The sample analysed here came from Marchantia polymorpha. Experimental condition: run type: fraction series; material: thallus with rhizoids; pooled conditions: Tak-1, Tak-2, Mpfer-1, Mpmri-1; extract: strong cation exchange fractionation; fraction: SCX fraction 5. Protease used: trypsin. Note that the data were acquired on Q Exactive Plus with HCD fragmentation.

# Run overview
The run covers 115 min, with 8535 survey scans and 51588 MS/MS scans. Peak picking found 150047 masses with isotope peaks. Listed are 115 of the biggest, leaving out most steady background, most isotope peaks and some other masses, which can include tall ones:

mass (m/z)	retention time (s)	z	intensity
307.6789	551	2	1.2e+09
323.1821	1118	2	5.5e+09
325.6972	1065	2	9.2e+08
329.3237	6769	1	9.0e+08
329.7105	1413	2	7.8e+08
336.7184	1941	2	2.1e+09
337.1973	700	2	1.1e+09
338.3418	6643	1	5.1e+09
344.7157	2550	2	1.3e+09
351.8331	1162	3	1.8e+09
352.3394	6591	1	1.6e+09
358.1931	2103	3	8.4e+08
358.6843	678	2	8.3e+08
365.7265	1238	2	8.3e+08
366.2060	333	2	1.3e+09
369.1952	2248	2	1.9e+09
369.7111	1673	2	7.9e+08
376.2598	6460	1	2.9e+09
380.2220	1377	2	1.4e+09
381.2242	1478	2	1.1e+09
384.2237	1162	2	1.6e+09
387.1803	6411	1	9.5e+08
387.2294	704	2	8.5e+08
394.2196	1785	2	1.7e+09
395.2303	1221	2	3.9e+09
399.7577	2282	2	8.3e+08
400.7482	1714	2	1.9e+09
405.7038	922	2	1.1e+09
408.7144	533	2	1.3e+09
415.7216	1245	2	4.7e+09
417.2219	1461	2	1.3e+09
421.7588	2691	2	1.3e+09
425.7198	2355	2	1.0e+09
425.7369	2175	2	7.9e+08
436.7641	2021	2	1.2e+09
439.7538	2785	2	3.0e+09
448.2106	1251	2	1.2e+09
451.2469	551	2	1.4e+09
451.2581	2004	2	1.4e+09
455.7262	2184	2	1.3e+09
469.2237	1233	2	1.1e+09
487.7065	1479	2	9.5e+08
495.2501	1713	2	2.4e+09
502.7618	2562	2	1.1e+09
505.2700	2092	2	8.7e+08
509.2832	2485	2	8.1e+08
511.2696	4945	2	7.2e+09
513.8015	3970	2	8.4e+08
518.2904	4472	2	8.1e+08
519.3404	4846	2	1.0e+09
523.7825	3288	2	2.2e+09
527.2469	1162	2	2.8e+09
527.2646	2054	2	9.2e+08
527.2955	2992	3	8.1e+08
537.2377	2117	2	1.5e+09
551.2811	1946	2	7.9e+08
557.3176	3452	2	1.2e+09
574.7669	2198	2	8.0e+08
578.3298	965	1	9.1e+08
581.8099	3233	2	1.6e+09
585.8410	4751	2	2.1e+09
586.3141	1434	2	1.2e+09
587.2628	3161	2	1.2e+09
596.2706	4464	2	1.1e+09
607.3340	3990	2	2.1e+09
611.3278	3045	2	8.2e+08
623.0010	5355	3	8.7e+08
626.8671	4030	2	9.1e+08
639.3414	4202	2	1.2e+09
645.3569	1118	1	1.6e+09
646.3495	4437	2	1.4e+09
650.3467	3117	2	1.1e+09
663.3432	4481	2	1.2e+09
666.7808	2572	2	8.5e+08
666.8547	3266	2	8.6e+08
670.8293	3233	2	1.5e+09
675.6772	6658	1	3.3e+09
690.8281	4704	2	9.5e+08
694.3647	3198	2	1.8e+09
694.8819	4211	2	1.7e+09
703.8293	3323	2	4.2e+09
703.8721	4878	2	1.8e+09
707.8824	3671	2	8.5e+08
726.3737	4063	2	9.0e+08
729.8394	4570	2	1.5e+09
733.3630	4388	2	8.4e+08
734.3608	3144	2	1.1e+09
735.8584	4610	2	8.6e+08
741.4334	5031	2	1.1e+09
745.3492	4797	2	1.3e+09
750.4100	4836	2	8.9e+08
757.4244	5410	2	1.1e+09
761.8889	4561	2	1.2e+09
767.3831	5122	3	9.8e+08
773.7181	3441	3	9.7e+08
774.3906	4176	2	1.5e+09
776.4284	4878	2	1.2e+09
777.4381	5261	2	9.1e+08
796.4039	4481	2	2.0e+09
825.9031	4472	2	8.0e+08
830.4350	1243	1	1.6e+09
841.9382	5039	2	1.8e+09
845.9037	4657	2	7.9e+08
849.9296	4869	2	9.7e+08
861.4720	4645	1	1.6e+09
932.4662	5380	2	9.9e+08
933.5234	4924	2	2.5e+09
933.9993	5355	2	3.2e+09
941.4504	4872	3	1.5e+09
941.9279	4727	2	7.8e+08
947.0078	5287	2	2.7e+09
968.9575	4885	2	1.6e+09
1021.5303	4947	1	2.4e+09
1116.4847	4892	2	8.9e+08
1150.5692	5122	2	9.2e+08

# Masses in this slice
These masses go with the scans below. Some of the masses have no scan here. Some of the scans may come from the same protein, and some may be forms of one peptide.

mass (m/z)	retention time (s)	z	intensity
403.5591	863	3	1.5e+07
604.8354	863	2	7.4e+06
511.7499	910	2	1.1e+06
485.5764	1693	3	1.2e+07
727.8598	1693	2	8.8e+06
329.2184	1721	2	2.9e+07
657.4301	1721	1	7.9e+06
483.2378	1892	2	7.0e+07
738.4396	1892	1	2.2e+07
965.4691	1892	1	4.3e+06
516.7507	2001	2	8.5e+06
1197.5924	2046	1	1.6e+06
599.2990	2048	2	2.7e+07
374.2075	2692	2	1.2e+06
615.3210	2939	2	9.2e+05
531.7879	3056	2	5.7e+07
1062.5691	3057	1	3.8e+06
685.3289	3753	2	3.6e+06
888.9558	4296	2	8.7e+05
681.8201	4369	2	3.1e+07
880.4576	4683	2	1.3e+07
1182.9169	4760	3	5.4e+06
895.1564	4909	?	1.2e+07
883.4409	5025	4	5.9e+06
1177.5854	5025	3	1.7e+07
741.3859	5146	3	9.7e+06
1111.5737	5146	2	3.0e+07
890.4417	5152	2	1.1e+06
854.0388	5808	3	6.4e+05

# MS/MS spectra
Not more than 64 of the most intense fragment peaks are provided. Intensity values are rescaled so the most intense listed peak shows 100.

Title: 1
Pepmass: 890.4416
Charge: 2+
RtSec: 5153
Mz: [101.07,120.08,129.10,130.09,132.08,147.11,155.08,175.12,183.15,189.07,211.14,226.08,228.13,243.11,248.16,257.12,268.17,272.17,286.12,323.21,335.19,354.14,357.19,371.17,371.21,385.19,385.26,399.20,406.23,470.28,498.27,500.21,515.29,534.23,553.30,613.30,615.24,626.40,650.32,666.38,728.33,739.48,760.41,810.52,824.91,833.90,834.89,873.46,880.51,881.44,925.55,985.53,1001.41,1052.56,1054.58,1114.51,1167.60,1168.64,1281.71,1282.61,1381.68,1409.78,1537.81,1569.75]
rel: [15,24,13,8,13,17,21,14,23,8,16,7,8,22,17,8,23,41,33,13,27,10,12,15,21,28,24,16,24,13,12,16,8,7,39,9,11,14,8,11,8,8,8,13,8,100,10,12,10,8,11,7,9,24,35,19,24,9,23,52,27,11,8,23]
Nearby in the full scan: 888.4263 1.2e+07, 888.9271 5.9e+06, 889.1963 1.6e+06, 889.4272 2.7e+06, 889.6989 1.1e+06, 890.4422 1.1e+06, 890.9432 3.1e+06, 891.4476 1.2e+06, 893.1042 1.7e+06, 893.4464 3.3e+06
Identified fragments: 147.11 [y1] | 248.16 [y2] | 335.19 [y3] | 406.23 [y4] | 553.30 [y5] | 666.38 [y6] | 880.51 [y8] | 1052.56 [y10] | 1282.61 [y12] | 1381.68 [y13] | 1569.75 [y15] | 833.90 [y16²⁺] | 211.14 [b2] | 268.17 [b3] | 399.20 [b4] | 498.27 [b5] | 613.30 [b6] | 728.33 [b7] | 1114.51 [b11] | 129.10 [y1-H2O] | 130.09 [y1-NH3] | 183.15 [a2] | 371.21 [a4] | 470.28 [a5] | 881.44 [prec-H2O²⁺] | 155.08 [internal PG] | 189.07 [internal GM] | 286.12 [internal PGM] | 385.19 [internal PGMV] | 500.21 [internal PGMVD] | 615.24 [internal PGMVDD] | 120.08 [imm(F)]
Call: LPGMVDDGDTLIFASTK (99%)
Protein: RNA helicase (AXG93_1175s1280, A0A176VME4)

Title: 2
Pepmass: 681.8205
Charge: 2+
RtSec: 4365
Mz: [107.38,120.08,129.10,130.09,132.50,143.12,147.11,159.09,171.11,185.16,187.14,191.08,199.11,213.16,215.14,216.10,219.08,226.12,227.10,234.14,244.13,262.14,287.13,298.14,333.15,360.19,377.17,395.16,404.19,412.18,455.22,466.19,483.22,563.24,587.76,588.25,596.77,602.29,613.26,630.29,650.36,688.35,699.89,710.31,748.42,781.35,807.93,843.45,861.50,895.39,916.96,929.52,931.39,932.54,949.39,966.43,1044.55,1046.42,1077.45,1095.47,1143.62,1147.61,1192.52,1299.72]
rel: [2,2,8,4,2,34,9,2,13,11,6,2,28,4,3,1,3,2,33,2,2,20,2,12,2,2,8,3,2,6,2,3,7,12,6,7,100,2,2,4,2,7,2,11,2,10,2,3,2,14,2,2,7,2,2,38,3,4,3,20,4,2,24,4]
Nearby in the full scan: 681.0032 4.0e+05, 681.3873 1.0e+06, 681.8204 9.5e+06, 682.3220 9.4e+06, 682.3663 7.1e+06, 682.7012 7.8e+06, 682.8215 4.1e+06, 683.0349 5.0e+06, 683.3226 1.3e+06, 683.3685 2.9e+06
Identified fragments: 147.11 [y1] | 262.14 [y2] | 377.17 [y3] | 563.24 [y4] | 710.31 [y5] | 781.35 [y6] | 895.39 [y7] | 966.43 [y8] | 1095.47 [y9] | 1192.52 [y10] | 596.77 [y10²⁺] | 171.11 [b2] | 129.10 [y1-H2O] | 130.09 [y1-NH3] | 244.13 [y2-H2O] | 587.76 [y10-H2O²⁺] | 588.25 [y10-NH3²⁺] | 143.12 [a2] | 199.11 [internal PE-CO] | 227.10 [internal PE] | 298.14 [internal PEA] | 333.15 [internal NAF] | 404.19 [internal ANAF] | 412.18 [internal PEAN] | 483.22 [internal PEANA] | 630.29 [internal PEANAF] | 120.08 [imm(F)] | 159.09 [imm(W)]
Call: AVPEANAFWDDK (99%)
Protein: Dihydrolipoamide acetyltransferase component of pyruvate dehydrogenase complex (AXG93_3256s1060, A0A176VKM5)

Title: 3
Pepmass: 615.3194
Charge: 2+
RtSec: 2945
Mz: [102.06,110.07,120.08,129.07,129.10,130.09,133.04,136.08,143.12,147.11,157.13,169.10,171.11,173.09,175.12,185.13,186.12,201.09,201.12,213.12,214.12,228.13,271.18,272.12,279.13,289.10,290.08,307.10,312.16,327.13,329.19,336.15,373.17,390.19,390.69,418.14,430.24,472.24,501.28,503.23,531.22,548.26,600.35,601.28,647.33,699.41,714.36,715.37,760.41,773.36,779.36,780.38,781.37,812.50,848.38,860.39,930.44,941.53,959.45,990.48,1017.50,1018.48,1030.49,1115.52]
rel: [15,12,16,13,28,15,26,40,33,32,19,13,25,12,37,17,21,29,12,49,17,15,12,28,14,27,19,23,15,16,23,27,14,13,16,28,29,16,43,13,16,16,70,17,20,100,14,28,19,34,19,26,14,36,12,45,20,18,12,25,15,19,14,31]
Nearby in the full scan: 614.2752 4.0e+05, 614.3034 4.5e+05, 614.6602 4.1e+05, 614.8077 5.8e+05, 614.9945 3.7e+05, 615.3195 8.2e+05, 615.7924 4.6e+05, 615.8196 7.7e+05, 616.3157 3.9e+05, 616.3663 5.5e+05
Identified fragments: 175.12 [y1] | 329.19 [y3] | 430.24 [y4] | 501.28 [y5] | 600.35 [y6] | 699.41 [y7] | 812.50 [y8] | 941.53 [y9] | 129.07 [b2] | 289.10 [b3] | 418.14 [b4] | 531.22 [b5] | 312.16 [y3-NH3] | 503.23 [a5] | 102.06 [imm(E)] | 133.04 [imm(C(cam))]
Call: AGC(+57.02)EIVVATPGR (99%)
Protein: RNA helicase (AXG93_1175s1280, A0A176VME4)
Likely co-fragmented peptide: AEAVSPGEWER, charge 2, m/z 615.79; its peaks: 201.09 [b2] | 272.12 [b3] | 773.36 [y6] | 860.39 [y7] | 1030.49 [y9]

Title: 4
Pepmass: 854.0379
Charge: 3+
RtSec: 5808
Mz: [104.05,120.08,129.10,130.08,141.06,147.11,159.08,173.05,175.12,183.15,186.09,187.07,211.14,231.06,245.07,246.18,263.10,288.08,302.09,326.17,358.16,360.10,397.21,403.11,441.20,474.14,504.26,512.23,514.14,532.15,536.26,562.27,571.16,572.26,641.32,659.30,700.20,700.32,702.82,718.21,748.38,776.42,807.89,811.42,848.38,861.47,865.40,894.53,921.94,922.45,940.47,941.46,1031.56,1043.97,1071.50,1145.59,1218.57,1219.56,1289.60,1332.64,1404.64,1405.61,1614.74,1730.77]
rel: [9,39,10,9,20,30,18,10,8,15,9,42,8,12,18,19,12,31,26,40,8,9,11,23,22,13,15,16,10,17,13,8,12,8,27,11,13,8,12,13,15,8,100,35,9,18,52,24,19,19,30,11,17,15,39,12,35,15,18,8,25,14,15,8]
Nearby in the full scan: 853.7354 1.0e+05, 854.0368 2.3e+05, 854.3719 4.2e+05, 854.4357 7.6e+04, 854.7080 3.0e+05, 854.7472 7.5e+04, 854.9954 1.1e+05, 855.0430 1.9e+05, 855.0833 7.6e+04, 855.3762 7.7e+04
Identified fragments: 147.11 [y1] | 246.18 [y2] | 504.26 [y4] | 641.32 [y5] | 811.42 [y7] | 940.47 [y8] | 1071.50 [y9] | 536.26 [y9²⁺] | 1218.57 [y10] | 1289.60 [y11] | 1404.64 [y12] | 702.82 [y12²⁺] | 1614.74 [y14] | 807.89 [y14²⁺] | 865.40 [y15²⁺] | 921.94 [y16²⁺] | 1043.97 [y18²⁺] | 187.07 [b2] | 302.09 [b3] | 474.14 [b5] | 718.21 [b7] | 129.10 [y1-H2O] | 130.08 [y1-NH3] | 397.21 [y7-H2O²⁺] | 922.45 [y8-H2O] | 571.16 [b6-H2O] | 700.20 [b7-H2O] | 159.08 [a2] | 173.05 [internal DG] | 183.15 [internal PL-CO] | 211.14 [internal PL] | 231.06 [internal DD] | 245.07 [internal DE] | 288.08 [internal DDG] | 326.17 [internal IDP] | 358.16 [internal DEI] | 360.10 [internal DDE] | 403.11 [internal DDGD] | 441.20 [internal DPLD] | 104.05 [imm(M)] | 120.08 [imm(F)]
Call: ADDGDDEIDPLDAFMEGIHEEVK (99%)
Protein: RNA helicase (AXG93_1175s1280, A0A176VME4)

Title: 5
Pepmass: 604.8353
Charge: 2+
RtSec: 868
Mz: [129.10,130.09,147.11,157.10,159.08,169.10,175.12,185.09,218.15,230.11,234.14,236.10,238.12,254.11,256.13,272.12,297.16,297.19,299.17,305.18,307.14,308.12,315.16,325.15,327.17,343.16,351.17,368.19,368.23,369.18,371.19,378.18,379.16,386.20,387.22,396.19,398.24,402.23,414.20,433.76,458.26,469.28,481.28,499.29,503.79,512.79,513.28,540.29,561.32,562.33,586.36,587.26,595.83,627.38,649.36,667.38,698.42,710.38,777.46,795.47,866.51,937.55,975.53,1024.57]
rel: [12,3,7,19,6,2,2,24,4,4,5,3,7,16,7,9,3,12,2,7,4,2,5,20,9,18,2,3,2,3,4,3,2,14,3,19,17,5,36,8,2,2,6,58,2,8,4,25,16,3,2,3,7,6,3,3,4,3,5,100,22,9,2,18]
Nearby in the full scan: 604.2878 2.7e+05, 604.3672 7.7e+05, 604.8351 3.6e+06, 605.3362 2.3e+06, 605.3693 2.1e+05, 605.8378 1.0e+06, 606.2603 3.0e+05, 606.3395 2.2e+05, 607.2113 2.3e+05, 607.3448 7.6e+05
Identified fragments: 147.11 [y1] | 234.14 [y2] | 305.18 [y3] | 402.23 [y4] | 499.29 [y5] | 627.38 [y6] | 698.42 [y7] | 795.47 [y8] | 398.24 [y8²⁺] | 866.51 [y9] | 433.76 [y9²⁺] | 937.55 [y10] | 469.28 [y10²⁺] | 1024.57 [y11] | 512.79 [y11²⁺] | 561.32 [y12²⁺] | 185.09 [b2] | 272.12 [b3] | 343.16 [b4] | 414.20 [b5] | 710.38 [b8] | 975.53 [b11] | 129.10 [y1-H2O] | 130.09 [y1-NH3] | 481.28 [y5-H2O] | 777.46 [y8-H2O] | 503.79 [y11-H2O²⁺] | 254.11 [b3-H2O] | 325.15 [b4-H2O] | 396.19 [b5-H2O] | 157.10 [a2] | 315.16 [a4] | 386.20 [a5] | 595.83 [prec-H2O²⁺] | 159.08 [internal SA] | 169.10 [internal AP] | 230.11 [internal SAA] | 238.12 [internal PSA-H2O] | 256.13 [internal PSA] | 297.19 [internal PAK] | 327.17 [internal PSAA] | 562.33 [internal PAKPPA]
Call: SPSAAPAKPPASK (99%)
Protein: Dihydrolipoamide acetyltransferase component of pyruvate dehydrogenase complex (AXG93_3256s1060, A0A176VKM5)

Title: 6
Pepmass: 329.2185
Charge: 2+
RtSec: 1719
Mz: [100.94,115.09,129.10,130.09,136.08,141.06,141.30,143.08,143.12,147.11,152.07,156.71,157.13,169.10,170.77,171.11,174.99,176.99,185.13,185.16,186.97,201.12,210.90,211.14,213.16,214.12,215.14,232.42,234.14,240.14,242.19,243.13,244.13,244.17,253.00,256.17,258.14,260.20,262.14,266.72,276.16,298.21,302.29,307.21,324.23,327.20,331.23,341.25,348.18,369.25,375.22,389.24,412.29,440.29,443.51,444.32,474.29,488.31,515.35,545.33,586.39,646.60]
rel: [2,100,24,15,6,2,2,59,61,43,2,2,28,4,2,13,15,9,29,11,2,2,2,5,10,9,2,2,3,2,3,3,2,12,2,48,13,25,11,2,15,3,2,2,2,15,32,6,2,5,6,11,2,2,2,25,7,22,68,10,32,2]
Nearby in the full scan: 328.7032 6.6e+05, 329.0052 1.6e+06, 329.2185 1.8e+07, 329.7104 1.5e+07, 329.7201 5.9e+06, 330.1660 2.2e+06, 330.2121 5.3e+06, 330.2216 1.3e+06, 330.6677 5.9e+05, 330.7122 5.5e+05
Identified fragments: 147.11 [y1] | 260.20 [y2] | 331.23 [y3] | 444.32 [y4] | 515.35 [y5] | 586.39 [y6] | 143.08 [b2] | 214.12 [b3] | 327.20 [b4] | 129.10 [y1-H2O] | 130.09 [y1-NH3] | 242.19 [y2-H2O] | 115.09 [a2] | 157.13 [internal AL-CO] | 185.13 [internal AL] | 256.17 [internal AAL] | 298.21 [internal LAL] | 369.25 [internal ALAL]
Call: AAALALK (99%)
Protein: Dihydrolipoamide acetyltransferase component of pyruvate dehydrogenase complex (AXG93_3256s1060, A0A176VKM5)

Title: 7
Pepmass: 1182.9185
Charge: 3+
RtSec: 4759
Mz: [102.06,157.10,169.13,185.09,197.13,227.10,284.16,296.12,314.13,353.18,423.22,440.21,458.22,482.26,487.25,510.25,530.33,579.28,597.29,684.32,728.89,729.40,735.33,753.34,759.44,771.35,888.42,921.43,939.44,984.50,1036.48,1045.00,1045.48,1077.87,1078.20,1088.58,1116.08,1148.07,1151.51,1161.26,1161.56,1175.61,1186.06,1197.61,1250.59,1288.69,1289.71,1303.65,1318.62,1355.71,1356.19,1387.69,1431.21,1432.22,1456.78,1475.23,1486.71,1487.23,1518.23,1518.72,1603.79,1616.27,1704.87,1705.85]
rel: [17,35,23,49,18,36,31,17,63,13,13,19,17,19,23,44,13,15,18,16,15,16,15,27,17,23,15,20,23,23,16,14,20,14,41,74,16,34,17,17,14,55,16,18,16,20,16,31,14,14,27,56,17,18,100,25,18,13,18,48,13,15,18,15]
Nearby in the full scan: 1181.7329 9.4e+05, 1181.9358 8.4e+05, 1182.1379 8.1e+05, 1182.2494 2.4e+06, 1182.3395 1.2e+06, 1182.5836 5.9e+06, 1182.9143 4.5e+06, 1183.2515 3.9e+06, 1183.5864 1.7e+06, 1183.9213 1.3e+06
Identified fragments: 530.33 [y5] | 759.44 [y7] | 1088.58 [y10] | 1175.61 [y11] | 1288.69 [y12] | 1456.78 [y14] | 728.89 [y14²⁺] | 1704.87 [y16] | 1148.07 [y21²⁺] | 1197.61 [y22²⁺] | 1303.65 [y24²⁺] | 1387.69 [y26²⁺] | 1431.21 [y27²⁺] | 1518.23 [y29²⁺] | 1077.87 [y31³⁺] | 185.09 [b2] | 314.13 [b3] | 510.25 [b5] | 597.29 [b6] | 684.32 [b7] | 771.35 [b8] | 939.44 [b10] | 1036.48 [b11] | 1151.51 [b12] | 1250.59 [b13] | 1116.08 [y21-CH4SO²⁺] | 296.12 [b3-H2O] | 579.28 [b6-H2O] | 753.34 [b8-H2O] | 921.43 [b10-H2O] | 157.10 [a2] | 482.26 [a5] | 169.13 [internal PV-CO] | 197.13 [internal PV] | 227.10 [internal PE] | 284.16 [internal PVS] | 353.18 [internal SPAP] | 423.22 [internal PEPV] | 458.22 [internal ENIT] | 102.06 [imm(E)] | 729.40 [y14²⁺ isotope] | 1078.20 [y31³⁺ isotope] | 1518.72 [y29²⁺ isotope]
Call: SPEPVSSSPAPDVPHENITM(+15.99)PALSPTMTQGNVLK via the M+2 peak (95%)
Protein: Dihydrolipoamide acetyltransferase component of pyruvate dehydrogenase complex (AXG93_3256s1060, A0A176VKM5)

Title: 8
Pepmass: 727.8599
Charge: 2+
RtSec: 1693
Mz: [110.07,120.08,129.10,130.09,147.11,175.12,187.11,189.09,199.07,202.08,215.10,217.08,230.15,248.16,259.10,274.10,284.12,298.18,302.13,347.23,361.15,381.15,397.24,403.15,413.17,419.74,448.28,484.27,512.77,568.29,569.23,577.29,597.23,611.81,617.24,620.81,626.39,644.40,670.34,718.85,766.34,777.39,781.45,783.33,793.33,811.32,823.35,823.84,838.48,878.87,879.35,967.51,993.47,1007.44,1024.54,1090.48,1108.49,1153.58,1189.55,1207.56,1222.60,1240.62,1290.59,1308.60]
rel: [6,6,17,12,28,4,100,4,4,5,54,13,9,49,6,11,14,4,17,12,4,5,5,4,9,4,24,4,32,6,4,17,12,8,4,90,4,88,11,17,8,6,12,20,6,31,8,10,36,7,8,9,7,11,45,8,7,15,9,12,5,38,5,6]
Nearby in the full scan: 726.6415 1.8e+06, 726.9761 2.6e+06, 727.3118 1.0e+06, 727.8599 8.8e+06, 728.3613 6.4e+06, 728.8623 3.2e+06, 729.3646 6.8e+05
Identified fragments: 147.11 [y1] | 248.16 [y2] | 347.23 [y3] | 448.28 [y4] | 644.40 [y6] | 781.45 [y7] | 838.48 [y8] | 419.74 [y8²⁺] | 967.51 [y9] | 484.27 [y9²⁺] | 1024.54 [y10] | 512.77 [y10²⁺] | 1153.58 [y11] | 577.29 [y11²⁺] | 1240.62 [y12] | 620.81 [y12²⁺] | 670.34 [y13²⁺] | 215.10 [b2] | 302.13 [b3] | 617.24 [b6] | 811.32 [b8] | 1007.44 [b10] | 1108.49 [b11] | 1207.56 [b12] | 1308.60 [b13] | 129.10 [y1-H2O] | 130.09 [y1-NH3] | 230.15 [y2-H2O] | 626.39 [y6-H2O] | 568.29 [y11-H2O²⁺] | 1222.60 [y12-H2O] | 611.81 [y12-H2O²⁺] | 284.12 [b3-H2O] | 413.17 [b4-H2O] | 1090.48 [b11-H2O] | 1189.55 [b12-H2O] | 1290.59 [b13-H2O] | 187.11 [a2] | 783.33 [a8] | 718.85 [prec-H2O²⁺] | 189.09 [internal SE-CO] | 199.07 [internal SE-H2O] | 217.08 [internal SE] | 274.10 [internal SEG] | 298.18 [internal PVT] | 381.15 [internal GEGH] | 397.24 [internal PVTV] | 403.15 [internal SEGE] | 110.07 [imm(H)]
Call: DVSEGEGHPVTVTK (99%)
Protein: Dihydrolipoamide acetyltransferase component of pyruvate dehydrogenase complex (AXG93_3256s1060, A0A176VKM5)

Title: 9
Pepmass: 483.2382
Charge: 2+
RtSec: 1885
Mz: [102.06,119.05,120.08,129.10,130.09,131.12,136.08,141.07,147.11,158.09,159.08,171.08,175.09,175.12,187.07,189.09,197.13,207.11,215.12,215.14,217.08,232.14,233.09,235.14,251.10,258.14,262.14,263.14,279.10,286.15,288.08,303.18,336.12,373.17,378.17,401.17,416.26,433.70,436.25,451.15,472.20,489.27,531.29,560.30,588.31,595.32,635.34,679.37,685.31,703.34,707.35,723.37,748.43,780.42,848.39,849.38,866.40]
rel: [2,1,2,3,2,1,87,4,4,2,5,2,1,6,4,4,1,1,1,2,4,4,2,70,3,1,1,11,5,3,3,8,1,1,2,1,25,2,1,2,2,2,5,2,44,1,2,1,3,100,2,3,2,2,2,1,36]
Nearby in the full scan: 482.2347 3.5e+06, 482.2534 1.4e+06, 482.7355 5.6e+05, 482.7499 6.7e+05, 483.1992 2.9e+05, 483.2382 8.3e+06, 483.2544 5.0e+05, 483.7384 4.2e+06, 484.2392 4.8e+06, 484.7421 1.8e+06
Identified fragments: 175.12 [y1] | 232.14 [y2] | 303.18 [y3] | 416.26 [y4] | 531.29 [y5] | 588.31 [y6] | 703.34 [y7] | 866.40 [y8] | 433.70 [y8²⁺] | 263.14 [b2] | 378.17 [b3] | 158.09 [y1-NH3] | 215.12 [y2-NH3] | 286.15 [y3-NH3] | 848.39 [y8-H2O] | 849.38 [y8-NH3] | 235.14 [a2] | 251.10 [internal YD-CO] | 279.10 [internal YD] | 288.08 [internal DGD] | 336.12 [internal YDG] | 401.17 [internal DGDI] | 451.15 [internal YDGD] | 136.08 [imm(Y)]
Call: VYDGDIAGR (99%)
Protein: Dihydrolipoamide acetyltransferase component of pyruvate dehydrogenase complex (AXG93_3256s1060, A0A176VKM5)

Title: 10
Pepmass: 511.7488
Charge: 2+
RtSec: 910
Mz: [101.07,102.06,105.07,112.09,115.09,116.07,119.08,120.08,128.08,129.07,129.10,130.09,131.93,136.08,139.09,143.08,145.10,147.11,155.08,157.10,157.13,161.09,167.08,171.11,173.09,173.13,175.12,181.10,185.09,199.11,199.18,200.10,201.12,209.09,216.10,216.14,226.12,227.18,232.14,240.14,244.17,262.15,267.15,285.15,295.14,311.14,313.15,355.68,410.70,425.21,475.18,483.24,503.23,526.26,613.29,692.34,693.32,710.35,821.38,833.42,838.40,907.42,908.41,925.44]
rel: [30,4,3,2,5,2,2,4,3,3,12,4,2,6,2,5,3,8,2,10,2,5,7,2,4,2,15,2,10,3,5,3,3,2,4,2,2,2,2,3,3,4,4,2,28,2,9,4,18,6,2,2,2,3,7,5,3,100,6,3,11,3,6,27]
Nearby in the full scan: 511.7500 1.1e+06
Identified fragments: 175.12 [y1] | 262.15 [y2] | 425.21 [y3] | 526.26 [y4] | 613.29 [y5] | 710.35 [y6] | 355.68 [y6²⁺] | 838.40 [y7] | 925.44 [y8] | 185.09 [b2] | 313.15 [b3] | 692.34 [y6-H2O] | 693.32 [y6-NH3] | 821.38 [y7-NH3] | 410.70 [y7-H2O²⁺] | 907.42 [y8-H2O] | 908.41 [y8-NH3] | 167.08 [b2-H2O] | 295.14 [b3-H2O] | 157.10 [a2] | 285.15 [a3] | 503.23 [prec-NH3²⁺] | 216.10 [internal SQ] | 226.12 [internal QP] | 101.07 [imm(Q)] | 112.09 [imm(R-NH3)] | 136.08 [imm(Y)]
Call: PSQPSTYSR (99%)
Protein: RNA helicase (AXG93_1175s1280, A0A176VME4)

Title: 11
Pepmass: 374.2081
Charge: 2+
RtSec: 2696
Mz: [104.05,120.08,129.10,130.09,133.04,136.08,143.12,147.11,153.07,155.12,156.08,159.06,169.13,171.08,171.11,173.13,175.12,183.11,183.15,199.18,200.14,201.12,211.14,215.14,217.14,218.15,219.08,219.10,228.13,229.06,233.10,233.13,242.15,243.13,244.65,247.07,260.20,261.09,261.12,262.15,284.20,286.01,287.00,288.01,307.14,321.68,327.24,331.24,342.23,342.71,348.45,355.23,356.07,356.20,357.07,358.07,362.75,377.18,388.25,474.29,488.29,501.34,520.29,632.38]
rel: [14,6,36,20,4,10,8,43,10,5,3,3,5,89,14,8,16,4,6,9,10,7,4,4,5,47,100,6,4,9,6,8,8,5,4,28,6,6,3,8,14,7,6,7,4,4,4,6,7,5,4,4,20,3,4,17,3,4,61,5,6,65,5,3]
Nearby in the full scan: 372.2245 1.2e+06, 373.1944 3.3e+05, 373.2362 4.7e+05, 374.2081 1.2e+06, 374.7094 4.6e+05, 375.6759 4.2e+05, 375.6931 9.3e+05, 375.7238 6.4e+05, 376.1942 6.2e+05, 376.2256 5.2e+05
Identified fragments: 147.11 [y1] | 218.15 [y2] | 331.24 [y3] | 388.25 [y4] | 501.34 [y5] | 632.38 [y6] | 247.07 [b2] | 129.10 [y1-H2O] | 130.09 [y1-NH3] | 200.14 [y2-H2O] | 201.12 [y2-NH3] | 229.06 [b2-H2O] | 219.08 [a2] | 143.12 [internal IG-CO] | 171.11 [internal IG] | 242.15 [internal GIA] | 284.20 [internal IGI] | 355.23 [internal IGIA] | 104.05 [imm(M)]
Call: DMIGIAK (99%)
Protein: RNA helicase (AXG93_1175s1280, A0A176VME4)

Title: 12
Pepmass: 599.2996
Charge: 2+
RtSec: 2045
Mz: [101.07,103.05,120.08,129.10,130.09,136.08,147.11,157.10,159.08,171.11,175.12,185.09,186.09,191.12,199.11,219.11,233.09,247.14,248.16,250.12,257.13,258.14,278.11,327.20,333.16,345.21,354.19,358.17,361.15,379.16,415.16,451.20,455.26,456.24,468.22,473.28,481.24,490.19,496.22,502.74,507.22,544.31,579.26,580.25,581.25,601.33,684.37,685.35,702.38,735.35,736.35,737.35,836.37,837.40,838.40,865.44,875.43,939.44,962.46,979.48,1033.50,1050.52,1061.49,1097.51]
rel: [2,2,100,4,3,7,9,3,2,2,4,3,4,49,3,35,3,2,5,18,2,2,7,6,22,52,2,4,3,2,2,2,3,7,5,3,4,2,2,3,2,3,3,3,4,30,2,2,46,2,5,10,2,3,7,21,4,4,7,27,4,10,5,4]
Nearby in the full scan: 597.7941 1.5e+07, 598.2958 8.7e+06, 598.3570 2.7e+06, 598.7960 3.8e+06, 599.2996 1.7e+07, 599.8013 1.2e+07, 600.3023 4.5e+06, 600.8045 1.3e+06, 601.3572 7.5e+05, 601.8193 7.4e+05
Identified fragments: 147.11 [y1] | 248.16 [y2] | 345.21 [y3] | 473.28 [y4] | 544.31 [y5] | 601.33 [y6] | 702.38 [y7] | 865.44 [y8] | 979.48 [y9] | 1050.52 [y10] | 219.11 [b2] | 333.16 [b3] | 496.22 [b4] | 129.10 [y1-H2O] | 130.09 [y1-NH3] | 327.20 [y3-H2O] | 455.26 [y4-H2O] | 456.24 [y4-NH3] | 684.37 [y7-H2O] | 685.35 [y7-NH3] | 962.46 [y9-NH3] | 481.24 [y9-H2O²⁺] | 1033.50 [y10-NH3] | 579.26 [b5-H2O] | 191.12 [a2] | 468.22 [a4] | 159.08 [internal TG] | 171.11 [internal PT-CO] | 186.09 [internal AN] | 199.11 [internal PT] | 250.12 [internal NY-CO] | 257.13 [internal GAQ] | 278.11 [internal NY] | 358.17 [internal TGAQ] | 361.15 [internal NYT-H2O] | 379.16 [internal NYT] | 101.07 [imm(Q)] | 120.08 [imm(F)] | 136.08 [imm(Y)]
Call: FANYTGAQPTK (99%)
Protein: Dihydrolipoamide acetyltransferase component of pyruvate dehydrogenase complex (AXG93_3256s1060, A0A176VKM5)

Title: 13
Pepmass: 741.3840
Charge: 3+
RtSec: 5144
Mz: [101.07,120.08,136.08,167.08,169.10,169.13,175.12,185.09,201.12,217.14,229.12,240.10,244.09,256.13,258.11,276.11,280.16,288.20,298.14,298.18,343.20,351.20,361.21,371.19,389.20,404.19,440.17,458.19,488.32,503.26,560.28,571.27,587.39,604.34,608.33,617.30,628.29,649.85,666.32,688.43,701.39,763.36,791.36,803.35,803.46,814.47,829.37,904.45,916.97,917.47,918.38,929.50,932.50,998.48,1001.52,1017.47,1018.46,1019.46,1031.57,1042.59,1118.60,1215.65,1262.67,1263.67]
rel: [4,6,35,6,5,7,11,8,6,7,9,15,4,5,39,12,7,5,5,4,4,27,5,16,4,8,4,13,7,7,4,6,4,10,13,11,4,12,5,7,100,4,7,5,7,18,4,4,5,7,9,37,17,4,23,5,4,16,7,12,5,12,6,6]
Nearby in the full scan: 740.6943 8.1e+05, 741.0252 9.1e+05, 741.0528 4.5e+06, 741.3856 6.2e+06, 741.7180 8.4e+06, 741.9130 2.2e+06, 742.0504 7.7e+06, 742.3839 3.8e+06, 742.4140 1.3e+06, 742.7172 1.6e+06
Identified fragments: 175.12 [y1] | 288.20 [y2] | 604.34 [y5] | 701.39 [y6] | 351.20 [y6²⁺] | 814.47 [y7] | 929.50 [y8] | 1042.59 [y9] | 1262.67 [y11] | 916.97 [y17²⁺] | 389.20 [b4] | 258.11 [b3-H2O] | 371.19 [b4-H2O] | 998.48 [b11-H2O] | 361.21 [a4] | 169.10 [internal PA] | 201.12 [internal DL-CO] | 229.12 [internal DL] | 256.13 [internal PAS] | 458.19 [internal PASSD] | 571.27 [internal PASSDL] | 101.07 [imm(Q)] | 136.08 [imm(Y)] | 917.47 [y17²⁺ isotope] | 1263.67 [y11 isotope]
Call: SSTLPASSDLGYIDLPTSQIR via the M+1 peak (99%)
Protein: Dihydrolipoamide acetyltransferase component of pyruvate dehydrogenase complex (AXG93_3256s1060, A0A176VKM5)

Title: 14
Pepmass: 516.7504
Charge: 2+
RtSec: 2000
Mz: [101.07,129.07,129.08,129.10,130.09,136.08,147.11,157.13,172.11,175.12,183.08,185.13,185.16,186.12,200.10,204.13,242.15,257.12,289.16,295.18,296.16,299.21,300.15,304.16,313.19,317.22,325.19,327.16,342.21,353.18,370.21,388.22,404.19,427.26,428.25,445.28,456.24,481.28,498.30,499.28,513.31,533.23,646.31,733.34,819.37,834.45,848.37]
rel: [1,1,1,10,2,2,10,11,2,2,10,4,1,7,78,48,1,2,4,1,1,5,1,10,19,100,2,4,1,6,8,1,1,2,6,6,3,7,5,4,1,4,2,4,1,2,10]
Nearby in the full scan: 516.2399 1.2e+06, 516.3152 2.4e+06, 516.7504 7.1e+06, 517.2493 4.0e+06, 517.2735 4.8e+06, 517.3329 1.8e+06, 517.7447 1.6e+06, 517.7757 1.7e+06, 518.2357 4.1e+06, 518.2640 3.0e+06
Identified fragments: 175.12 [y1] | 289.16 [y2] | 404.19 [y3] | 533.23 [y4] | 646.31 [y5] | 733.34 [y6] | 848.37 [y7] | 185.13 [b2] | 300.15 [b3] | 157.13 [a2]
Call: ALDSIEDNR (90%)
Protein: Dihydrolipoamide acetyltransferase component of pyruvate dehydrogenase complex (AXG93_3256s1060, A0A176VKM5)

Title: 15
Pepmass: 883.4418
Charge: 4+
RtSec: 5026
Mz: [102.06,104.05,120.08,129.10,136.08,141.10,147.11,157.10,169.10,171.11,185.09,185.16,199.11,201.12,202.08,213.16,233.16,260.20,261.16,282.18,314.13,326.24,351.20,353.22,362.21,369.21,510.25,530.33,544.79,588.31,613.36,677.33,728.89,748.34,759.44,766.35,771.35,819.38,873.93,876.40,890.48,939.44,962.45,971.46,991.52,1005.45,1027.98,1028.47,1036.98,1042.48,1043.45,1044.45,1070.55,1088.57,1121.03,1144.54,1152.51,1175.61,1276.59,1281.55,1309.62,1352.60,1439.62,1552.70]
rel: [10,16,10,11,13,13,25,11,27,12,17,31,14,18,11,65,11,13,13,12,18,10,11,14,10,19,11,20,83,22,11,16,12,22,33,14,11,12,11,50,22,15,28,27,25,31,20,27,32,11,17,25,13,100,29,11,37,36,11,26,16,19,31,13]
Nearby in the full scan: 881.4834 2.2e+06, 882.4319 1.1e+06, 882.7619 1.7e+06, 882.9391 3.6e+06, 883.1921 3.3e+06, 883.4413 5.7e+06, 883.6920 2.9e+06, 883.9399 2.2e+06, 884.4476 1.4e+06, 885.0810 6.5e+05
Identified fragments: 147.11 [y1] | 260.20 [y2] | 530.33 [y5] | 759.44 [y7] | 890.48 [y8] | 991.52 [y9] | 1088.57 [y10] | 544.79 [y10²⁺] | 1175.61 [y11] | 588.31 [y11²⁺] | 728.89 [y14²⁺] | 185.09 [b2] | 314.13 [b3] | 510.25 [b5] | 771.35 [b8] | 939.44 [b10] | 971.46 [b19²⁺] | 1036.98 [b20²⁺] | 1121.03 [b22²⁺] | 129.10 [y1-H2O] | 962.45 [b19-H2O²⁺] | 1027.98 [b20-H2O²⁺] | 1028.47 [b20-NH3²⁺] | 157.10 [a2] | 141.10 [internal PA-CO] | 169.10 [internal PA] | 171.11 [internal PT-CO] | 185.16 [internal VL-CO] | 199.11 [internal PT] | 201.12 [internal LS] | 213.16 [internal VL] | 282.18 [internal PAL] | 369.21 [internal PALS] | 102.06 [imm(E)] | 104.05 [imm(M)]
Call: SPEPVSSSPAPDVPHENITMPALSPTMTQGNVLK via the M+2 peak (90%)
Protein: Dihydrolipoamide acetyltransferase component of pyruvate dehydrogenase complex (AXG93_3256s1060, A0A176VKM5)

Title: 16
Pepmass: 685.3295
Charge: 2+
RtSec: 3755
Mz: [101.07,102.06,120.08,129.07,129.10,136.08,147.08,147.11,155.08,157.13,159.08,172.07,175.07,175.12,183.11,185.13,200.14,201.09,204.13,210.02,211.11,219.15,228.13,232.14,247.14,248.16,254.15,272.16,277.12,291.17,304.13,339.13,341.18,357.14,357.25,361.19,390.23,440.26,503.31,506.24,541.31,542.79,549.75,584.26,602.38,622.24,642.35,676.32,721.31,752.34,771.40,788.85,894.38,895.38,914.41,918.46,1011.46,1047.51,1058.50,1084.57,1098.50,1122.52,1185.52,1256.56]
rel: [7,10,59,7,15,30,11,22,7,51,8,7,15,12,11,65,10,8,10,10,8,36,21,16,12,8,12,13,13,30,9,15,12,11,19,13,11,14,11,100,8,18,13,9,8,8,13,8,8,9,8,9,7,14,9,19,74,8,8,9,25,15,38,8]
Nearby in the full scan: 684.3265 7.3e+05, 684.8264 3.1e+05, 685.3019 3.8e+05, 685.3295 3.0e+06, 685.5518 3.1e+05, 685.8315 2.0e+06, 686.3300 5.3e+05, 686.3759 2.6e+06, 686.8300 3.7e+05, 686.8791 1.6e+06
Identified fragments: 175.12 [y1] | 440.26 [y4] | 541.31 [y5] | 642.35 [y6] | 771.40 [y7] | 918.46 [y8] | 1047.51 [y9] | 175.07 [b2] | 304.13 [b3-H2O] | 147.08 [a2] | 676.32 [prec-NH3²⁺] | 102.06 [imm(E)] | 120.08 [imm(F)]
Call: SSFEFETTPAPR via the M+1 peak (98%)
Protein: RNA helicase (AXG93_1175s1280, A0A176VME4)

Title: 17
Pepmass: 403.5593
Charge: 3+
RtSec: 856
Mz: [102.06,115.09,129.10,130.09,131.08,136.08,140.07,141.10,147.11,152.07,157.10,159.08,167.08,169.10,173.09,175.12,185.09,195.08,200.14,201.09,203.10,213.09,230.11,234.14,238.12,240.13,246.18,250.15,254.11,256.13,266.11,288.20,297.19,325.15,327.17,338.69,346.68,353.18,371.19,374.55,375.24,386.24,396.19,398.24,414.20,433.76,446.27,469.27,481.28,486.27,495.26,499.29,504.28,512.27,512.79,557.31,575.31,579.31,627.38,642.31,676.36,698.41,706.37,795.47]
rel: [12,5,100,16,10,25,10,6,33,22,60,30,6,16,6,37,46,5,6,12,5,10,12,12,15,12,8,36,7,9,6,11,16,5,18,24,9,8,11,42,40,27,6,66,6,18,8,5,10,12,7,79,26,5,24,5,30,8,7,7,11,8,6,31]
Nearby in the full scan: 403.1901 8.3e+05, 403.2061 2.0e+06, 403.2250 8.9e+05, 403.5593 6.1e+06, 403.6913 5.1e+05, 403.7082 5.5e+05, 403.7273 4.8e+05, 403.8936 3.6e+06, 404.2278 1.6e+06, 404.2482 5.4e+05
The same neutral mass as scan 5, in a different charge state and at about the same time. Shared peaks include that scan's y5, y6, y7, y8, y8²⁺, y9²⁺, y10²⁺ and y11²⁺.
Identified fragments: 147.11 [y1] | 234.14 [y2] | 499.29 [y5] | 250.15 [y5²⁺] | 627.38 [y6] | 698.41 [y7] | 795.47 [y8] | 398.24 [y8²⁺] | 433.76 [y9²⁺] | 469.27 [y10²⁺] | 512.79 [y11²⁺] | 374.55 [y12³⁺] | 185.09 [b2] | 414.20 [b5] | 129.10 [y1-H2O] | 130.09 [y1-NH3] | 481.28 [y5-H2O] | 504.28 [y11-NH3²⁺] | 167.08 [b2-H2O] | 254.11 [b3-H2O] | 325.15 [b4-H2O] | 396.19 [b5-H2O] | 157.10 [a2] | 131.08 [internal SA-CO] | 141.10 [internal AP-CO] | 159.08 [internal SA] | 169.10 [internal AP] | 200.14 [internal AK] | 230.11 [internal SAA] | 238.12 [internal PSA-H2O] | 240.13 [internal AAP] | 256.13 [internal PSA] | 297.19 [internal PAK] | 327.17 [internal PSAA] | 353.18 [internal PPAS] | 495.26 [internal PSAAPA]
Call: SPSAAPAKPPASK (99%)
Protein: Dihydrolipoamide acetyltransferase component of pyruvate dehydrogenase complex (AXG93_3256s1060, A0A176VKM5)

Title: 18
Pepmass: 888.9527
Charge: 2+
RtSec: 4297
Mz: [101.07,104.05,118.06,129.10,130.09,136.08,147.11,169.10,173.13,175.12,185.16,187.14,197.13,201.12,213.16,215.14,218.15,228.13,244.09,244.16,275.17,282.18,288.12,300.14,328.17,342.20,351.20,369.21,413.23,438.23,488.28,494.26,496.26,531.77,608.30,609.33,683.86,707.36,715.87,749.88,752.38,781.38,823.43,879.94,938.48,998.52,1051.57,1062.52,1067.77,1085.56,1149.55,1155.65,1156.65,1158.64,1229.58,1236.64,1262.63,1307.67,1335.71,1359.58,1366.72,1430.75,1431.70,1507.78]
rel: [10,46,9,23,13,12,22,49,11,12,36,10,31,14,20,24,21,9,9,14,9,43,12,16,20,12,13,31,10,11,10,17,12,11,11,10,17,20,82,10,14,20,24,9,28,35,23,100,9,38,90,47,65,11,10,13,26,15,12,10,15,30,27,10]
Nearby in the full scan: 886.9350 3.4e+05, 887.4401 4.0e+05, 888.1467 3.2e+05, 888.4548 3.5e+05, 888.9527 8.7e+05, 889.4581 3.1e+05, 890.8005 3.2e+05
Identified fragments: 147.11 [y1] | 218.15 [y2] | 488.28 [y5] | 1062.52 [y10] | 531.77 [y10²⁺] | 1149.55 [y11] | 1262.63 [y12] | 715.87 [y14²⁺] | 781.38 [y15²⁺] | 215.14 [b2] | 129.10 [y1-H2O] | 130.09 [y1-NH3] | 201.12 [y2-NH3] | 998.52 [y10-CH4SO] | 1085.56 [y11-CH4SO] | 683.86 [y14-CH4SO²⁺] | 197.13 [b2-H2O] | 328.17 [b3-H2O] | 496.26 [b5-H2O] | 187.14 [a2] | 879.94 [prec-NH3²⁺] | 169.10 [internal PA] | 282.18 [internal PAL] | 300.14 [internal MPA] | 369.21 [internal PALS] | 101.07 [imm(Q)] | 104.05 [imm(M)]
Call: ITMPALSPTM(+15.99)TQGNVAK via the M+1 peak (98%)
Protein: Dihydrolipoamide acetyltransferase component of pyruvate dehydrogenase complex (AXG93_3256s1060, A0A176VKM5)

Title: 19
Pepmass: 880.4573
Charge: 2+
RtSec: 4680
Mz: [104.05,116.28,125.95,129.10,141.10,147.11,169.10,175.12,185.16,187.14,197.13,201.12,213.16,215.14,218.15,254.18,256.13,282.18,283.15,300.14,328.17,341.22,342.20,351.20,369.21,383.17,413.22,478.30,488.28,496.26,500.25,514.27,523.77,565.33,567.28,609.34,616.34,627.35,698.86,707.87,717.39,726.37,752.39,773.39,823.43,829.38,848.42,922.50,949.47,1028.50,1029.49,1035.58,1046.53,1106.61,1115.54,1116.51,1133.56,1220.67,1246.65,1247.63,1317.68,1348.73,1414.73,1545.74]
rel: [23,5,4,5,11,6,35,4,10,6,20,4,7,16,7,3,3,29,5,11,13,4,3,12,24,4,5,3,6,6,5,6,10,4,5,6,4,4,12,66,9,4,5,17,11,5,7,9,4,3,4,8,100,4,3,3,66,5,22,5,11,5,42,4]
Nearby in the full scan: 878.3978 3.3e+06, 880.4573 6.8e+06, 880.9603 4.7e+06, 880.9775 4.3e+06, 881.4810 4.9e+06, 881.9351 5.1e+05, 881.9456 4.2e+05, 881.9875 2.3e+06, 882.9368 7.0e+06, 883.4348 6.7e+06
Identified fragments: 147.11 [y1] | 218.15 [y2] | 488.28 [y5] | 616.34 [y6] | 717.39 [y7] | 848.42 [y8] | 949.47 [y9] | 1046.53 [y10] | 523.77 [y10²⁺] | 1133.56 [y11] | 567.28 [y11²⁺] | 1246.65 [y12] | 1317.68 [y13] | 1414.73 [y14] | 707.87 [y14²⁺] | 773.39 [y15²⁺] | 215.14 [b2] | 514.27 [b5] | 627.35 [b6] | 129.10 [y1-H2O] | 201.12 [y2-NH3] | 1028.50 [y10-H2O] | 1029.49 [y10-NH3] | 1115.54 [y11-H2O] | 698.86 [y14-H2O²⁺] | 197.13 [b2-H2O] | 328.17 [b3-H2O] | 496.26 [b5-H2O] | 609.34 [b6-H2O] | 187.14 [a2] | 141.10 [internal PA-CO] | 169.10 [internal PA] | 282.18 [internal PAL] | 300.14 [internal MPA] | 369.21 [internal PALS] | 413.22 [internal MPAL] | 104.05 [imm(M)]
Call: ITMPALSPTMTQGNVAK (99%)
Protein: Dihydrolipoamide acetyltransferase component of pyruvate dehydrogenase complex (AXG93_3256s1060, A0A176VKM5)
Likely co-fragmented peptide: VIEAGANALVAGSAVYGAK, charge 2, m/z 880.98; its peaks: 213.16 [b2] | 342.20 [b3] | 752.39 [y8] | 823.43 [y9] | 922.50 [y10] | 1035.58 [y11] | 1220.67 [y13]

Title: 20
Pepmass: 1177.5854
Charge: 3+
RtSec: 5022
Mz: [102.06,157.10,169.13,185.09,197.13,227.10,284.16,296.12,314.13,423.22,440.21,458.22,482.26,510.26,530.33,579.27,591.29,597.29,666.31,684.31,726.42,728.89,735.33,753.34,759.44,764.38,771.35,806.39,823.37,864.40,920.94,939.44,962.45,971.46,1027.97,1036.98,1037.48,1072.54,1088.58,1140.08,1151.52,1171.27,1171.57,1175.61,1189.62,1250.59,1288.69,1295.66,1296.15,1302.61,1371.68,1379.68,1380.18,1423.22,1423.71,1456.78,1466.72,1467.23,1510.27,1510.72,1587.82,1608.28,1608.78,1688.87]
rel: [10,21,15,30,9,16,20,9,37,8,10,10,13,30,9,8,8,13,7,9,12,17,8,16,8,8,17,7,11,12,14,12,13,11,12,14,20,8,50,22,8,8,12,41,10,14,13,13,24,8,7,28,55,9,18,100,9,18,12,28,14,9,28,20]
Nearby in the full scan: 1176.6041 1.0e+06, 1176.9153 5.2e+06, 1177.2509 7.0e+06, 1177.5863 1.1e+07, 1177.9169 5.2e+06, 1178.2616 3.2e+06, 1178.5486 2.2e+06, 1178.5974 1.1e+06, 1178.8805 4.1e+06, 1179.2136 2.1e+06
Identified fragments: 530.33 [y5] | 759.44 [y7] | 1088.58 [y10] | 1175.61 [y11] | 1288.69 [y12] | 1456.78 [y14] | 728.89 [y14²⁺] | 1587.82 [y15] | 1688.87 [y16] | 1140.08 [y21²⁺] | 1189.62 [y22²⁺] | 1295.66 [y24²⁺] | 1423.22 [y27²⁺] | 1466.72 [y28²⁺] | 1072.54 [y31³⁺] | 185.09 [b2] | 314.13 [b3] | 510.26 [b5] | 597.29 [b6] | 684.31 [b7] | 771.35 [b8] | 939.44 [b10] | 1151.52 [b12] | 1250.59 [b13] | 864.40 [b17²⁺] | 920.94 [b18²⁺] | 971.46 [b19²⁺] | 1036.98 [b20²⁺] | 296.12 [b3-H2O] | 579.27 [b6-H2O] | 666.31 [b7-H2O] | 753.34 [b8-H2O] | 962.45 [b19-H2O²⁺] | 1027.97 [b20-H2O²⁺] | 157.10 [a2] | 482.26 [a5] | 169.13 [internal PV-CO] | 197.13 [internal PV] | 227.10 [internal PE] | 284.16 [internal PVS] | 423.22 [internal PEPV] | 458.22 [internal ENIT] | 591.29 [internal PHENI] | 102.06 [imm(E)] | 1037.48 [b20²⁺ isotope] | 1423.71 [y27²⁺ isotope] | 1467.23 [y28²⁺ isotope]
Call: SPEPVSSSPAPDVPHENITMPALSPTMTQGNVLK via the M+2 peak (98%)
Protein: Dihydrolipoamide acetyltransferase component of pyruvate dehydrogenase complex (AXG93_3256s1060, A0A176VKM5)

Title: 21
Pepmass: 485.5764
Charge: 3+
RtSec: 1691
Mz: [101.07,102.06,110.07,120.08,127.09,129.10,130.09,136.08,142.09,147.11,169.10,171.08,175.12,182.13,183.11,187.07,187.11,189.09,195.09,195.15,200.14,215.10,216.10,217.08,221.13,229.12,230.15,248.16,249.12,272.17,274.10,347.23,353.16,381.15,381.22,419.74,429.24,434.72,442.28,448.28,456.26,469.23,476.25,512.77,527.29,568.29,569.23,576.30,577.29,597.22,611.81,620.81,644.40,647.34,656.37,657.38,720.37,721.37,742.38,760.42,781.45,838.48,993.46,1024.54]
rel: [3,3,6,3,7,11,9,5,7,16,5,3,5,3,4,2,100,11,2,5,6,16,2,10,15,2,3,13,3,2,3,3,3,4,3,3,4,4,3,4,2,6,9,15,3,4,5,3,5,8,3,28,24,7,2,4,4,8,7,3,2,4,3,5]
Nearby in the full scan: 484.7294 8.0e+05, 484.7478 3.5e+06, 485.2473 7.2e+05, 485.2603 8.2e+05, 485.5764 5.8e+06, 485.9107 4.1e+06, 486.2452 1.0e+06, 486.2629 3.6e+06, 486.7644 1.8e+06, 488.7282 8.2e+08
Same neutral mass as scan 8, at another charge and at about the same time. The peaks in common include that scan's y6, y7, y8, y8²⁺, y10, y10²⁺, y11²⁺ and y12²⁺.
Identified fragments: 147.11 [y1] | 248.16 [y2] | 347.23 [y3] | 448.28 [y4] | 644.40 [y6] | 781.45 [y7] | 838.48 [y8] | 419.74 [y8²⁺] | 1024.54 [y10] | 512.77 [y10²⁺] | 577.29 [y11²⁺] | 620.81 [y12²⁺] | 215.10 [b2] | 129.10 [y1-H2O] | 130.09 [y1-NH3] | 230.15 [y2-H2O] | 568.29 [y11-H2O²⁺] | 611.81 [y12-H2O²⁺] | 187.11 [a2] | 189.09 [internal SE-CO] | 195.09 [internal GH] | 217.08 [internal SE] | 274.10 [internal SEG] | 381.15 [internal GEGH] | 102.06 [imm(E)] | 110.07 [imm(H)]
Call: DVSEGEGHPVTVTK (99%)
Protein: Dihydrolipoamide acetyltransferase component of pyruvate dehydrogenase complex (AXG93_3256s1060, A0A176VKM5)

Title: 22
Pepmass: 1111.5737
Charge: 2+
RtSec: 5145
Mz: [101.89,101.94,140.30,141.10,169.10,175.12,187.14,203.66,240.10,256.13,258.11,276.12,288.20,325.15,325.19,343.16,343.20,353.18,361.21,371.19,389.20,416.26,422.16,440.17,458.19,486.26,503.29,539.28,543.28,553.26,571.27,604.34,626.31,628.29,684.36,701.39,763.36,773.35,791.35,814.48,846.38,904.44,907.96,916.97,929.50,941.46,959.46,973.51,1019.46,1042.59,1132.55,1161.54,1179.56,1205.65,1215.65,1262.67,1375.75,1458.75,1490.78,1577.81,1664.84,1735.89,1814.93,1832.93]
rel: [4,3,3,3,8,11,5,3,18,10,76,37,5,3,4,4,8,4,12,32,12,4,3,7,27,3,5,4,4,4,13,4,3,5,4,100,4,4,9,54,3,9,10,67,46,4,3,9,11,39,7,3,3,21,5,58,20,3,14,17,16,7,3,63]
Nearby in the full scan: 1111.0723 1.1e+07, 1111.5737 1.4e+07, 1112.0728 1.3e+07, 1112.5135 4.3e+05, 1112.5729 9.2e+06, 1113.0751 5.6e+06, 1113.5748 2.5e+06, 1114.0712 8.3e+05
Identified fragments: 175.12 [y1] | 288.20 [y2] | 416.26 [y3] | 503.29 [y4] | 604.34 [y5] | 701.39 [y6] | 814.48 [y7] | 929.50 [y8] | 1042.59 [y9] | 1205.65 [y10] | 1262.67 [y11] | 1375.75 [y12] | 1490.78 [y13] | 1577.81 [y14] | 1664.84 [y15] | 1735.89 [y16] | 1832.93 [y17] | 916.97 [y17²⁺] | 973.51 [y18²⁺] | 276.12 [b3] | 389.20 [b4] | 846.38 [b9] | 959.46 [b10] | 1179.56 [b12] | 684.36 [y6-NH3] | 1814.93 [y17-H2O] | 907.96 [y17-H2O²⁺] | 258.11 [b3-H2O] | 371.19 [b4-H2O] | 539.28 [b6-H2O] | 626.31 [b7-H2O] | 941.46 [b10-H2O] | 1161.54 [b12-H2O] | 361.21 [a4] | 141.10 [internal PA-CO] | 169.10 [internal PA] | 256.13 [internal PAS] | 343.16 [internal PASS] | 458.19 [internal PASSD] | 571.27 [internal PASSDL]
Call: SSTLPASSDLGYIDLPTSQIR via the M+1 peak (99%)
Protein: Dihydrolipoamide acetyltransferase component of pyruvate dehydrogenase complex (AXG93_3256s1060, A0A176VKM5)

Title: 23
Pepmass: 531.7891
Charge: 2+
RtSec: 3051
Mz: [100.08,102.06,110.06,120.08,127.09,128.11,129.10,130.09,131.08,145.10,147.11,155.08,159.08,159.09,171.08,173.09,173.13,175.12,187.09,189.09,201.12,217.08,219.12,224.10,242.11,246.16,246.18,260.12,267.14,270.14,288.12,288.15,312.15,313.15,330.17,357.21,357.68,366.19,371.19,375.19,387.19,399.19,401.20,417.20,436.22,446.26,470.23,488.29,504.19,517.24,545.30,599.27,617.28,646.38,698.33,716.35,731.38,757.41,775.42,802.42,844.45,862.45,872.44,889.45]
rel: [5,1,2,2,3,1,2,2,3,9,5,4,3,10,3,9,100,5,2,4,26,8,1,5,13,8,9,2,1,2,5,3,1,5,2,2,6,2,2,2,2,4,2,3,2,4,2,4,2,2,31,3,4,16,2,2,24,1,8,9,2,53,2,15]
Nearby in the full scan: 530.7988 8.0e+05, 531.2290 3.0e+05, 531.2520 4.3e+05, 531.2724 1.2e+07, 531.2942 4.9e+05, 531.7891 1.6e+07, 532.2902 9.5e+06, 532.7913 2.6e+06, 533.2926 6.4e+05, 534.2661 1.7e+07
Identified fragments: 147.11 [y1] | 246.18 [y2] | 446.26 [y4] | 646.38 [y6] | 775.42 [y7] | 862.45 [y8] | 201.12 [b2] | 288.15 [b3] | 417.20 [b4] | 129.10 [y1-H2O] | 130.09 [y1-NH3] | 357.21 [y3-H2O] | 757.41 [y7-H2O] | 270.14 [b3-H2O] | 399.19 [b4-H2O] | 173.13 [a2] | 131.08 [internal SA-CO] | 159.08 [internal SA] | 189.09 [internal SE-CO] | 217.08 [internal SE] | 288.12 [internal SAE] | 312.15 [internal LSE-H2O] | 330.17 [internal LSE] | 387.19 [internal SAEV] | 401.20 [internal EISA] | 102.06 [imm(E)]
Call: SLSEISAEVK (99%)
Protein: Dihydrolipoamide acetyltransferase component of pyruvate dehydrogenase complex (AXG93_3256s1060, A0A176VKM5)

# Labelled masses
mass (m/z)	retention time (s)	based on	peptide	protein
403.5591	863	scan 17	SPSAAPAKPPASK	Dihydrolipoamide acetyltransferase component of pyruvate dehydrogenase complex (A0A176VKM5)
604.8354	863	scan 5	SPSAAPAKPPASK	Dihydrolipoamide acetyltransferase component of pyruvate dehydrogenase complex (A0A176VKM5)
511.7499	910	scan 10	PSQPSTYSR	RNA helicase (A0A176VME4)
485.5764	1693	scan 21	DVSEGEGHPVTVTK	Dihydrolipoamide acetyltransferase component of pyruvate dehydrogenase complex (A0A176VKM5)
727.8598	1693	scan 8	DVSEGEGHPVTVTK	Dihydrolipoamide acetyltransferase component of pyruvate dehydrogenase complex (A0A176VKM5)
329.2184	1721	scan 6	AAALALK	Dihydrolipoamide acetyltransferase component of pyruvate dehydrogenase complex (A0A176VKM5)
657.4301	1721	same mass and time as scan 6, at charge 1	AAALALK	Dihydrolipoamide acetyltransferase component of pyruvate dehydrogenase complex (A0A176VKM5)
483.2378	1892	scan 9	VYDGDIAGR	Dihydrolipoamide acetyltransferase component of pyruvate dehydrogenase complex (A0A176VKM5)
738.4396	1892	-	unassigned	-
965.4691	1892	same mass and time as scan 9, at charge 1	VYDGDIAGR	Dihydrolipoamide acetyltransferase component of pyruvate dehydrogenase complex (A0A176VKM5)
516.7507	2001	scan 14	ALDSIEDNR	Dihydrolipoamide acetyltransferase component of pyruvate dehydrogenase complex (A0A176VKM5)
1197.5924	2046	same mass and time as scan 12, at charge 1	FANYTGAQPTK	Dihydrolipoamide acetyltransferase component of pyruvate dehydrogenase complex (A0A176VKM5)
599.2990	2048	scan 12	FANYTGAQPTK	Dihydrolipoamide acetyltransferase component of pyruvate dehydrogenase complex (A0A176VKM5)
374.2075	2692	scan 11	DMIGIAK	RNA helicase (A0A176VME4)
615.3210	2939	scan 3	AGC(+57.02)EIVVATPGR	RNA helicase (A0A176VME4)
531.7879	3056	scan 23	SLSEISAEVK	Dihydrolipoamide acetyltransferase component of pyruvate dehydrogenase complex (A0A176VKM5)
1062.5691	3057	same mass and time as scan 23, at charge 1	SLSEISAEVK	Dihydrolipoamide acetyltransferase component of pyruvate dehydrogenase complex (A0A176VKM5)
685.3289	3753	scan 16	SSFEFETTPAPR via the M+1 peak	RNA helicase (A0A176VME4)
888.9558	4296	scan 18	ITMPALSPTM(+15.99)TQGNVAK via the M+1 peak	Dihydrolipoamide acetyltransferase component of pyruvate dehydrogenase complex (A0A176VKM5)
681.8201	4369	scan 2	AVPEANAFWDDK	Dihydrolipoamide acetyltransferase component of pyruvate dehydrogenase complex (A0A176VKM5)
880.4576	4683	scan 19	ITMPALSPTMTQGNVAK	Dihydrolipoamide acetyltransferase component of pyruvate dehydrogenase complex (A0A176VKM5)
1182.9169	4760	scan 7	SPEPVSSSPAPDVPHENITM(+15.99)PALSPTMTQGNVLK via the M+2 peak	Dihydrolipoamide acetyltransferase component of pyruvate dehydrogenase complex (A0A176VKM5)
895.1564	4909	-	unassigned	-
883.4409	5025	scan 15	SPEPVSSSPAPDVPHENITMPALSPTMTQGNVLK via the M+2 peak	Dihydrolipoamide acetyltransferase component of pyruvate dehydrogenase complex (A0A176VKM5)
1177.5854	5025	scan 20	SPEPVSSSPAPDVPHENITMPALSPTMTQGNVLK via the M+2 peak	Dihydrolipoamide acetyltransferase component of pyruvate dehydrogenase complex (A0A176VKM5)
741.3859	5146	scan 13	SSTLPASSDLGYIDLPTSQIR via the M+1 peak	Dihydrolipoamide acetyltransferase component of pyruvate dehydrogenase complex (A0A176VKM5)
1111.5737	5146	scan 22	SSTLPASSDLGYIDLPTSQIR via the M+1 peak	Dihydrolipoamide acetyltransferase component of pyruvate dehydrogenase complex (A0A176VKM5)
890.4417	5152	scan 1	LPGMVDDGDTLIFASTK	RNA helicase (A0A176VME4)
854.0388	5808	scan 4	ADDGDDEIDPLDAFMEGIHEEVK	RNA helicase (A0A176VME4)

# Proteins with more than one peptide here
- Scans 1, 3, 4, 10, 11 and 16: 6 peptides of RNA helicase (AXG93_1175s1280, A0A176VME4). These scans cover residues 17-28, 101-123, 297-303, 380-391, 497-513 and 714-722 of its 984 residues.
- Scans 2, 5, 6, 7, 8, 9, 12, 13, 14, 15, 17, 18, 19, 20, 21, 22 and 23: 11 peptides of Dihydrolipoamide acetyltransferase component of pyruvate dehydrogenase complex (AXG93_3256s1060, A0A176VKM5). These scans cover residues 125-133, 587-603, 695-728, 794-804, 883-916, 968-986, 1020-1029, 1136-1149 and 1160-1168 of its 1185 residues.